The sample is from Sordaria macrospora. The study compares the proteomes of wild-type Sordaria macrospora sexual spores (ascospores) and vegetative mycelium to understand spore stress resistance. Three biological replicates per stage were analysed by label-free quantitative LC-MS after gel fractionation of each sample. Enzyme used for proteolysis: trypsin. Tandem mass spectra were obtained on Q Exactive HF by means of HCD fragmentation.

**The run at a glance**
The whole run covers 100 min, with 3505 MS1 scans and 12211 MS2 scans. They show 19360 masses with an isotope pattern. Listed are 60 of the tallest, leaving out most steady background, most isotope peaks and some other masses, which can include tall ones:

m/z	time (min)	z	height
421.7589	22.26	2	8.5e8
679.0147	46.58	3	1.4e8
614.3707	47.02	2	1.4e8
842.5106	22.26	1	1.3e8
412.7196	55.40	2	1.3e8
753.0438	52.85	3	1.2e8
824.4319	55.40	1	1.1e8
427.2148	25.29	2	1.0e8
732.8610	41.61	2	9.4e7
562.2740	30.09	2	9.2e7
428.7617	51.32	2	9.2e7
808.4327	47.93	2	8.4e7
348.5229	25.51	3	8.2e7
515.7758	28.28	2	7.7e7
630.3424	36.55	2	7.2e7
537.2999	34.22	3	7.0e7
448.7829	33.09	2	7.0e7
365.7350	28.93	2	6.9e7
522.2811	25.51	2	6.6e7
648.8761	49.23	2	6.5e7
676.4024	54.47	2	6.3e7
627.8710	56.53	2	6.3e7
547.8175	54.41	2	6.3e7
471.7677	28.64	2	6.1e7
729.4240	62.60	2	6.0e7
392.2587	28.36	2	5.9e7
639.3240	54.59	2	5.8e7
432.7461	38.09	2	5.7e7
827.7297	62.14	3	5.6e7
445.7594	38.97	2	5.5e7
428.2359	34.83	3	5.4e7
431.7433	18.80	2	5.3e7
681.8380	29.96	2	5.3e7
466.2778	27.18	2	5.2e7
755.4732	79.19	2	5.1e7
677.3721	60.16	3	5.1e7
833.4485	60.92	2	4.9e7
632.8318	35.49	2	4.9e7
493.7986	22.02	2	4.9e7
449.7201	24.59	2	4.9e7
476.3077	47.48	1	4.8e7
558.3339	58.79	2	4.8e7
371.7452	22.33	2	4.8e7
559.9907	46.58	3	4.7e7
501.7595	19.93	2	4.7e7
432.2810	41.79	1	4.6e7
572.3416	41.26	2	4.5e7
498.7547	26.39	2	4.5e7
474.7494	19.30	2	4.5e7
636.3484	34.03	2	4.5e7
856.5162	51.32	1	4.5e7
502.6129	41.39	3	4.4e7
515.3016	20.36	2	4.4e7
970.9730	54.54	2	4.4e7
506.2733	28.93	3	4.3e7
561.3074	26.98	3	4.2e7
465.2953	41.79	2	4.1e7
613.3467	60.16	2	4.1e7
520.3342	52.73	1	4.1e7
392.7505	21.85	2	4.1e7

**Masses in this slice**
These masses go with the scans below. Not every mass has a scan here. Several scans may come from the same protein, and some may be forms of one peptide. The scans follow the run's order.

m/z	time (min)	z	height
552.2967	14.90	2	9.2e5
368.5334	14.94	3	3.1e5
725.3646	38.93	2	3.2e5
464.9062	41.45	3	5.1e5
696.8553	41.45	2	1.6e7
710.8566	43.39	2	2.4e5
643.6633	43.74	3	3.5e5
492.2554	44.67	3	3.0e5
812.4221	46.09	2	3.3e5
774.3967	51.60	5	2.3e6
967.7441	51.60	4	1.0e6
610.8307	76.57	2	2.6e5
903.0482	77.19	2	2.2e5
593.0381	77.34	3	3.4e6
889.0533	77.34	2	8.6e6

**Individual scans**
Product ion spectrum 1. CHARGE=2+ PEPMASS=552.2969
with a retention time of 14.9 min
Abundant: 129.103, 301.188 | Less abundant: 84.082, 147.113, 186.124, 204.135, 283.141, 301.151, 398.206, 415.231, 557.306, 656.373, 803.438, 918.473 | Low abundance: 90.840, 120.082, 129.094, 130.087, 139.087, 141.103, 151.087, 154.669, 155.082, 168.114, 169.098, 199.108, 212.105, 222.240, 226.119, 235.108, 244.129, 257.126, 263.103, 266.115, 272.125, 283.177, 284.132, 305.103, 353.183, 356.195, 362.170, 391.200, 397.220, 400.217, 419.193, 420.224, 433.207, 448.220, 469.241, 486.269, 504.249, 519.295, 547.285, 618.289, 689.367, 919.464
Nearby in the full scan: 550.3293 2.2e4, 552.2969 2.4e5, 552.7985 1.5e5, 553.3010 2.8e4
Fragment ions: 84.082 is imm K-NH3 | 120.082 is imm F | 129.103 is y1-H2O | 130.087 is y1-NH3 | 147.113 is y1 | 155.082 is int PG | 168.114 is b2-H2O | 169.098 is b2-NH3 | 186.124 is b2 | 204.135 is y2 | 212.105 is int NP | 235.108 is int DF-CO | 244.129 is int KD | 257.126 is int AAN | 263.103 is int DF | 283.141 is b3-H2O | 283.177 is y3-H2O | 301.151 is b3 | 301.188 is y3 | 356.195 is int VAAN | 362.170 is int DFV | 391.200 is int KDF | 397.220 is y4-H2O | 398.206 is y4-NH3 | 415.231 is y4 | 420.224 is a4 | 433.207 is int DFVA | 448.220 is b4 | 469.241 is y5-NH3 | 486.269 is y5 | 519.295 is a5 | 547.285 is b5 | 557.306 is y6 | 656.373 is y7 | 689.367 is b7 | 803.438 is y8 | 918.473 is y9
First choice: GKDFVAANPGK [almost certain]

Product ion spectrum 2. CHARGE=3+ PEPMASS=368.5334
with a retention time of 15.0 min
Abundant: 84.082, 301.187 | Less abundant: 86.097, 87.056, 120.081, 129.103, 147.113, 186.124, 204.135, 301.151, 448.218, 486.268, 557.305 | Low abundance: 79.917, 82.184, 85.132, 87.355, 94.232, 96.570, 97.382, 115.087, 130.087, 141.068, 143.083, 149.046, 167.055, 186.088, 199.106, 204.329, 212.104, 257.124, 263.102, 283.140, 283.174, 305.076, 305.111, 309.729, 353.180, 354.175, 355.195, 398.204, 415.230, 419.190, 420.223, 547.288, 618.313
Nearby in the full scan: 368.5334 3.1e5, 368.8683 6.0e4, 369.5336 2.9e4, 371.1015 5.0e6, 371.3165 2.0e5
Same neutral mass as scan 1, in a different charge state and at about the same time. The peaks in common include scan 1's b4, b5, y1, y2, y3, y4, y5 and y6.
Fragment ions: 84.082 is imm K-NH3 | 87.056 is imm N | 115.087 is int AA-CO | 120.081 is imm F | 129.103 is y1-H2O | 130.087 is y1-NH3 | 143.083 is int AA | 147.113 is y1 | 186.088 is int AN | 186.124 is b2 | 204.135 is y2 | 212.104 is int NP | 257.124 is int AAN | 263.102 is int DF | 283.140 is b3-H2O | 283.174 is y3-H2O | 301.151 is b3 | 301.187 is y3 | 354.175 is int AANP | 398.204 is y4-NH3 | 415.230 is y4 | 420.223 is a4 | 448.218 is b4 | 486.268 is y5 | 547.288 is b5 | 557.305 is y6
First choice: GKDFVAANPGK [almost certain]

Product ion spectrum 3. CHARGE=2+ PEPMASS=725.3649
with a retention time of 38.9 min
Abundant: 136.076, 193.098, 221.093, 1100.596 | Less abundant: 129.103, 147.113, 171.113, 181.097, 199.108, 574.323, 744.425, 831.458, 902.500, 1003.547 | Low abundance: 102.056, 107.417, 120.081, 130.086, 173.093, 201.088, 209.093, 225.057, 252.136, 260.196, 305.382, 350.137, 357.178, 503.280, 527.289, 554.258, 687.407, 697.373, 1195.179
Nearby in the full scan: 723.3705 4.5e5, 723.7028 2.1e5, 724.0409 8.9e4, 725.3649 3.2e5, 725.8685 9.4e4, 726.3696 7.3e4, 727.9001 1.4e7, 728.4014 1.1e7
Fragment ions: 102.056 is imm E | 129.103 is y1-H2O | 130.086 is y1-NH3 | 136.076 is imm Y | 147.113 is y1 | 171.113 is int GL | 173.093 is int TA | 181.097 is int PT-H2O | 193.098 is a2 | 199.108 is int PT | 221.093 is b2 | 260.196 is y2 | 350.137 is b3 | 357.178 is int LAD(+57.02) | 503.280 is y4 | 574.323 is y5 | 687.407 is y6 | 744.425 is y7 | 831.458 is y8 | 902.500 is y9 | 1003.547 is y10 | 1100.596 is y11
First choice: GYEPTASGLAD(+57.02)ALK [more likely than not]

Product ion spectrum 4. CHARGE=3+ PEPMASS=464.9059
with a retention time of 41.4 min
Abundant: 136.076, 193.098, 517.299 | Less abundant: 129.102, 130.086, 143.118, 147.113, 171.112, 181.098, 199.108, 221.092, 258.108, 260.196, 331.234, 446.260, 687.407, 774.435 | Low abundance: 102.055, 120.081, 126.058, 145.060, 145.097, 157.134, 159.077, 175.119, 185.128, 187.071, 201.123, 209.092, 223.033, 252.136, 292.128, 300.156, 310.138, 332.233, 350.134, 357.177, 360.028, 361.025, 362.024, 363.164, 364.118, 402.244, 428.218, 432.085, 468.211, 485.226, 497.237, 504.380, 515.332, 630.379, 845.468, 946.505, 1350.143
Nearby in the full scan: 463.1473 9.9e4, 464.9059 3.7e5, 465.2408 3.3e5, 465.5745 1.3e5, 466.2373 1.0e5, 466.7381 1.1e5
Fragment ions: 102.055 is imm E | 129.102 is y1-H2O | 130.086 is y1-NH3 | 136.076 is imm Y | 143.118 is int GL-CO | 145.060 is int SG | 147.113 is y1 | 157.134 is int LA-CO | 159.077 is int AS | 171.112 is int GL | 181.098 is int PT-H2O | 185.128 is int LA | 187.071 is int AD | 193.098 is a2 | 199.108 is int PT | 221.092 is b2 | 258.108 is int ADA | 260.196 is y2 | 300.156 is int LAD | 331.234 is y3 | 350.134 is b3 | 357.177 is int PTAS | 446.260 is y4 | 517.299 is y5 | 630.379 is y6 | 687.407 is y7 | 774.435 is y8 | 845.468 is y9 | 946.505 is y10
First choice: GYEPTASGLADALK [almost certain]

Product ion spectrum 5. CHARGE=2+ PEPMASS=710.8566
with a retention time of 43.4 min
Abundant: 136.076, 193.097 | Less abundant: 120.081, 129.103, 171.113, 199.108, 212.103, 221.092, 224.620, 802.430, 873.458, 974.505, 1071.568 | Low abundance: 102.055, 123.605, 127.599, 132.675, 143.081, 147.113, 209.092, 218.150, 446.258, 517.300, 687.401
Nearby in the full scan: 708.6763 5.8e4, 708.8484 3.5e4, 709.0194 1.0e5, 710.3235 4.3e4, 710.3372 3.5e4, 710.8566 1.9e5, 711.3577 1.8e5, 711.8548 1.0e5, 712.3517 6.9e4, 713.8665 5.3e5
Compared with scan 4, this peptide measures about 28.00 Da heavier. Shared peaks include that scan's b2, y1, y4, y5 and y7. Moved by the same mass: scan 4's y8 to 802.430, y9 to 873.458, y10 to 974.505.
Fragment ions: 102.055 is imm E | 129.103 is y1-H2O | 136.076 is imm Y | 147.113 is y1 | 171.113 is int GL | 193.097 is a2 | 199.108 is int PT | 221.092 is b2 | 446.258 is y4 | 517.300 is y5 | 687.401 is y7 | 802.430 is y8 | 873.458 is y9 | 974.505 is y10 | 1071.568 is y11
First choice: GYEPTAS(+27.99)GLADALK [highly likely]

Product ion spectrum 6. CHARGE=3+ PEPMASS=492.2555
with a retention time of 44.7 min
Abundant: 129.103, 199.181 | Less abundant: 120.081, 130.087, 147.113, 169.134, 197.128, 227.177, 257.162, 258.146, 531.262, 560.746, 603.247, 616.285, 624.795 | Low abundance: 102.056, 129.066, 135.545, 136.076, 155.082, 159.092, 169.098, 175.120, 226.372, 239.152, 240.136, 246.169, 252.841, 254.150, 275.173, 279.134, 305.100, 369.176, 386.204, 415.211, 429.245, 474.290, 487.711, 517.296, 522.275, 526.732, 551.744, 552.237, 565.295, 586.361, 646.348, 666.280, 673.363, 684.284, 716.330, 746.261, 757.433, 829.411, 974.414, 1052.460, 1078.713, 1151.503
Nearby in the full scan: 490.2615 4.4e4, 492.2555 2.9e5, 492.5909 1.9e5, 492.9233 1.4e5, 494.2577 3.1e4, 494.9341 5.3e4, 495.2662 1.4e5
Fragment ions: 102.056 is imm E | 129.103 is y1-H2O | 130.087 is y1-NH3 | 147.113 is y1 | 155.082 is int GP | 169.134 is int PV-CO | 197.128 is int PV | 199.181 is a2 | 227.177 is b2 | 254.150 is int PVG | 257.162 is y2-H2O | 258.146 is y2-NH3 | 275.173 is y2 | 386.204 is y3-H2O | 517.296 is y4 | 526.732 is y9++ | 603.247 is int PVGPVD(+37.95) | 616.285 is y11-NH3++ | 624.795 is y11++ | 646.348 is y5 | 829.411 is b8 | 1052.460 is y9 | 1151.503 is y10
First choice: ILPVGPVDEIEQK with a calcium ion in place of two protons (+37.947 Da); the site is not settled [highly likely]

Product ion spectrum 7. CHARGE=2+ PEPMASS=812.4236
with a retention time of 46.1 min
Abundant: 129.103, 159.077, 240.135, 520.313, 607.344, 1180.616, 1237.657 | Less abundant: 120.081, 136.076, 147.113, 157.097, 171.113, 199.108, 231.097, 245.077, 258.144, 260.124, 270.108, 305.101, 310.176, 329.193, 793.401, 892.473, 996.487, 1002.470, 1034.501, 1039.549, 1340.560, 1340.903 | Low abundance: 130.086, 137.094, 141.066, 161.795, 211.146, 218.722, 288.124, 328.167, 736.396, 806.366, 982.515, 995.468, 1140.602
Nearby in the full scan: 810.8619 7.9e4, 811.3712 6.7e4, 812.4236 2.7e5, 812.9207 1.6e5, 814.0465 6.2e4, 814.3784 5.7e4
Fragment ions: 120.081 is imm F | 129.103 is a2 | 130.086 is y1-NH3 | 136.076 is imm Y | 147.113 is y1 | 157.097 is b2 | 171.113 is int PT-CO | 199.108 is int PT | 211.146 is int PL | 231.097 is int TE | 240.135 is b3-H2O | 258.144 is b3 | 310.176 is y2 | 520.313 is y4 | 607.344 is y5 | 793.401 is y6 | 892.473 is y7 | 1039.549 is y8 | 1140.602 is y9 | 1237.657 is y10
First choice: GVTEPTFVE(+57.02)SPLYK [more likely than not]

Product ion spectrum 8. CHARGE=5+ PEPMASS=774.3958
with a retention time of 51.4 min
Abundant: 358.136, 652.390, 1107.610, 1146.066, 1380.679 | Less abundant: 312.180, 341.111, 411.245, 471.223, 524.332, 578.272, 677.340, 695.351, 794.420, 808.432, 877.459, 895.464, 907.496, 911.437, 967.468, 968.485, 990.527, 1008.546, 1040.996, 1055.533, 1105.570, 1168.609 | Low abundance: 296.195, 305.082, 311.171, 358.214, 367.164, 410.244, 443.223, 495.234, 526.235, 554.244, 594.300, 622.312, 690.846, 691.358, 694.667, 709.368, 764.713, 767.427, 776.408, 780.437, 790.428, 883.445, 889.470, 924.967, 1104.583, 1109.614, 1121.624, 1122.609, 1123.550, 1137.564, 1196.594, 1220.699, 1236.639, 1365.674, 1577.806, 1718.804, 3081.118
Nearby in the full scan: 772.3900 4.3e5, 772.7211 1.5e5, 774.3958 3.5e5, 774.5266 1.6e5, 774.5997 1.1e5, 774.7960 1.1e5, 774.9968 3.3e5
Fragment ions: 312.180 is y2 | 341.111 is b3-NH3 | 358.136 is b3 | 358.214 is int PLF | 411.245 is y3 | 443.223 is a4 | 471.223 is b4 | 524.332 is y4 | 652.390 is y5 | 690.846 is y12++ | 767.427 is y6 | 967.468 is y17++ | 968.485 is y8 | 1040.996 is y18++ | 1055.533 is y9 | 1137.564 is y20-NH3++ | 1146.066 is y20++ | 1168.609 is y10 | 1365.674 is b14 | 1380.679 is y12 | 1577.806 is b16 | 1718.804 is y15
First choice: NENITVVGGHSGVTIVPLFSQSNHPDLSSNDQLVHR [highly likely]

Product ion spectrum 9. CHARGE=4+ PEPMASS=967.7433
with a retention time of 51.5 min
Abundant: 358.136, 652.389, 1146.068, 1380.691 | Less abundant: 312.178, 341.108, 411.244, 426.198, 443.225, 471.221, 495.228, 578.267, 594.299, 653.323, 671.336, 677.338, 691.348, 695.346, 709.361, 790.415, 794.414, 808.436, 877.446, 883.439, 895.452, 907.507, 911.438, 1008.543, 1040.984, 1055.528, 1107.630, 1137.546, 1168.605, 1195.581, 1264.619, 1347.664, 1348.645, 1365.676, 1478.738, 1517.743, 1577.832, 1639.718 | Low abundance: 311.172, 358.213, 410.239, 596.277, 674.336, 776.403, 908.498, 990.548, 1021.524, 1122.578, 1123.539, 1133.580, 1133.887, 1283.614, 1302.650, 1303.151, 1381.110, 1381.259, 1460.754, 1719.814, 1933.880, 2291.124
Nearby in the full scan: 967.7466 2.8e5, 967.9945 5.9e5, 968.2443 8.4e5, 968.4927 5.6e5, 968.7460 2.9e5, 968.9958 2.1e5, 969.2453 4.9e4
Same neutral mass as scan 8, in a different charge state and at about the same time. The peaks in common include that scan's y2, y3, y5, y9, y10, y12, y18++ and y20++.
Fragment ions: 312.178 is y2 | 341.108 is b3-NH3 | 358.136 is b3 | 358.213 is int PLF | 411.244 is y3 | 443.225 is a4 | 471.221 is b4 | 652.389 is y5 | 653.323 is b6-H2O | 671.336 is b6 | 674.336 is b14-H2O++ | 1021.524 is b10 | 1040.984 is y18++ | 1055.528 is y9 | 1137.546 is y20-NH3++ | 1146.068 is y20++ | 1168.605 is y10 | 1195.581 is y21++ | 1264.619 is b13 | 1283.614 is y11 | 1302.650 is y23++ | 1303.151 is y23++ isotope | 1347.664 is b14-H2O | 1348.645 is b14-NH3 | 1365.676 is b14 | 1380.691 is y12 | 1460.754 is b15-H2O | 1478.738 is b15 | 1517.743 is y13 | 1577.832 is b16 | 1933.880 is y17 | 2291.124 is y20
First choice: NENITVVGGHSGVTIVPLFSQSNHPDLSSNDQLVHR [almost certain]

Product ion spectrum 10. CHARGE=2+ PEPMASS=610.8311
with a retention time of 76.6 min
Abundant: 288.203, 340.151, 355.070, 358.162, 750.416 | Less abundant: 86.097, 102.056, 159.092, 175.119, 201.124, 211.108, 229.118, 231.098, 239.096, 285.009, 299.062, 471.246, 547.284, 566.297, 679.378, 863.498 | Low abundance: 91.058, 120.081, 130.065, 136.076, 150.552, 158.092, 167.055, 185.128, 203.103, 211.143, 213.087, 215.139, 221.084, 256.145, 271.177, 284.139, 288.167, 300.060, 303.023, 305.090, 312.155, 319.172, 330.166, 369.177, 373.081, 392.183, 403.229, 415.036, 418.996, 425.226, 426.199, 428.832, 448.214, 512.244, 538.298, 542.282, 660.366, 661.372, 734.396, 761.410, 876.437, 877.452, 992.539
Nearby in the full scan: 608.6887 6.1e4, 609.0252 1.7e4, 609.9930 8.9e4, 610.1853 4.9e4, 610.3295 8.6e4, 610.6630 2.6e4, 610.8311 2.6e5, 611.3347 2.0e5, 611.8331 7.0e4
Fragment ions: 86.097 is imm L/I | 102.056 is imm E | 136.076 is imm Y | 158.092 is y1-NH3 | 175.119 is y1 | 185.128 is int LA | 201.124 is a2 | 203.103 is int TE-CO | 211.108 is b2-H2O | 213.087 is int TE-H2O | 229.118 is b2 | 231.098 is int TE | 271.177 is y2-NH3 | 288.203 is y2 | 330.166 is a3 | 340.151 is b3-H2O | 358.162 is b3 | 392.183 is int LYD | 403.229 is y3 | 471.246 is b4 | 538.298 is y9-H2O++ | 542.282 is b5 | 566.297 is y4 | 661.372 is y5-H2O | 679.378 is y5 | 750.416 is y6 | 863.498 is y7 | 992.539 is y8
First choice: (+27.99)-VTELALYDIR [highly likely]

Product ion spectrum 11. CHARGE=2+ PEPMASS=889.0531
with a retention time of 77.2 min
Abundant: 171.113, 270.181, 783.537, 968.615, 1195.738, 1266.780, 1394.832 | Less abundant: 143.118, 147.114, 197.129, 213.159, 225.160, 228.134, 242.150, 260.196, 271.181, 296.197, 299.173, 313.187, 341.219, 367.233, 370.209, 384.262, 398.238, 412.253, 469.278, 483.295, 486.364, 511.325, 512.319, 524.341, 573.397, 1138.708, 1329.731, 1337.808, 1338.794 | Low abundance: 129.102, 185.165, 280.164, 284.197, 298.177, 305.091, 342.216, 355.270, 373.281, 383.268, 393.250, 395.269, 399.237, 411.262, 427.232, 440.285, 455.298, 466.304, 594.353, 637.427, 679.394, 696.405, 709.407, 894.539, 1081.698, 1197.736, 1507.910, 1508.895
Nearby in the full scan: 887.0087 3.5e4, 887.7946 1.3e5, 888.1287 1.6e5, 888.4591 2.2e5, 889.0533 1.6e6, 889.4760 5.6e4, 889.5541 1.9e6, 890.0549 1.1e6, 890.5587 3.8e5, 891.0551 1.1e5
Fragment ions: 129.102 is y1-H2O | 143.118 is a2 | 147.114 is y1 | 171.113 is b2 | 185.165 is int VL-CO | 213.159 is int VL | 228.134 is int GGI | 242.150 is int LGA | 260.196 is y2 | 270.181 is b3 | 280.164 is int PLS-H2O | 284.197 is int AVL | 298.177 is int PLS | 299.173 is int IGQ | 313.187 is int LGAA | 341.219 is int AVLG | 355.270 is y3-H2O | 373.281 is y3 | 383.268 is b4 | 411.262 is int PLSL | 440.285 is b5 | 486.364 is y4 | 511.325 is b6 | 524.341 is int PLSLL | 573.397 is y5 | 637.427 is int PLSLLL | 696.405 is b9 | 783.537 is y7 | 968.615 is y9 | 1081.698 is y10 | 1138.708 is y11 | 1195.738 is y12 | 1266.780 is y13 | 1337.808 is y14 | 1394.832 is y15 | 1507.910 is y16
First choice: VAVLGAAGGIGQPLSLLLK [almost certain]

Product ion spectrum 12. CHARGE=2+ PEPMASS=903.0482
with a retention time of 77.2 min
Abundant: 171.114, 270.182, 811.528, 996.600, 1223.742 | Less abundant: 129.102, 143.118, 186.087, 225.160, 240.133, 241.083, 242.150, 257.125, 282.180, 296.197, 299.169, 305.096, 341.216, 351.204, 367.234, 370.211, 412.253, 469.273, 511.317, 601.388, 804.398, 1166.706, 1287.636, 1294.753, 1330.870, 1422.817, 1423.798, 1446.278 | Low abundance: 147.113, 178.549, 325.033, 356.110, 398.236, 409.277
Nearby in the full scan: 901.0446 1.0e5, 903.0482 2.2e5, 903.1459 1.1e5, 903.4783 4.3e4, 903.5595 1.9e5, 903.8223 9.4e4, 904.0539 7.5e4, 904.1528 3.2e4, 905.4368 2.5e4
Against scan 11, this peptide measures about 27.99 Da heavier. The peaks in common include that scan's b2, b3, b6 and y1. Moved by the same mass: that scan's y5 to 601.388, y7 to 811.528, y9 to 996.600, y11 to 1166.706, y12 to 1223.742.
Fragment ions: 129.102 is y1-H2O | 143.118 is a2 | 147.113 is y1 | 171.114 is b2 | 186.087 is int GQ | 242.150 is int LGA | 257.125 is int GAAG | 270.182 is b3 | 299.169 is int IGQ | 341.216 is int AVLG | 511.317 is b6 | 601.388 is y5 | 811.528 is y7 | 996.600 is y9 | 1166.706 is y11 | 1223.742 is y12 | 1294.753 is y13 | 1422.817 is y15
First choice: VAVLGAAGGIGQPLS(+27.99)LLLK [highly likely]

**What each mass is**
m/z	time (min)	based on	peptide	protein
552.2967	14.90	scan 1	GKDFVAANPGK	Malate dehydrogenase (A0A8S8ZBS2)
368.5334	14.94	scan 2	GKDFVAANPGK	Malate dehydrogenase (A0A8S8ZBS2)
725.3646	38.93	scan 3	GYEPTASGLAD(+57.02)ALK (uncertain)	Malate dehydrogenase (A0A8S8ZBS2), if the peptide is right
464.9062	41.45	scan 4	GYEPTASGLADALK	Malate dehydrogenase (A0A8S8ZBS2)
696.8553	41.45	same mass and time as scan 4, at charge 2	GYEPTASGLADALK	Malate dehydrogenase (A0A8S8ZBS2)
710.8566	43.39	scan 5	GYEPTAS(+27.99)GLADALK	Malate dehydrogenase (A0A8S8ZBS2)
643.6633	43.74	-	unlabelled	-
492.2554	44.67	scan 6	ILPVGPVDEIEQK with a calcium ion in place of two protons (+37.947 Da) (unlocalised)	Malate dehydrogenase (A0A8S8ZBS2)
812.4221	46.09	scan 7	GVTEPTFVE(+57.02)SPLYK (uncertain)	Malate dehydrogenase (A0A8S8ZBS2), if the peptide is right
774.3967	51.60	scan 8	NENITVVGGHSGVTIVPLFSQSNHPDLSSNDQLVHR	Malate dehydrogenase (A0A8S8ZBS2)
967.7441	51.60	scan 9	NENITVVGGHSGVTIVPLFSQSNHPDLSSNDQLVHR	Malate dehydrogenase (A0A8S8ZBS2)
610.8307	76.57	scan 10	(+27.99)-VTELALYDIR	Malate dehydrogenase (A0A8S8ZBS2)
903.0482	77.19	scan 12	VAVLGAAGGIGQPLS(+27.99)LLLK	Malate dehydrogenase (A0A8S8ZBS2)
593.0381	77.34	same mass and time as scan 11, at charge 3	VAVLGAAGGIGQPLSLLLK	Malate dehydrogenase (A0A8S8ZBS2)
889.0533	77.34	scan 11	VAVLGAAGGIGQPLSLLLK	Malate dehydrogenase (A0A8S8ZBS2)

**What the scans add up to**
- Scans 1, 2, 4, 5, 6, 8, 9, 10, 11 and 12: 6 peptides of Malate dehydrogenase (SMACR_08400, A0A8S8ZBS2). These scans cover residues 21-39, 44-53, 73-86, 186-221, 297-309 and 325-335 of its 335 residues. Scans 3 and 7 may belong here too.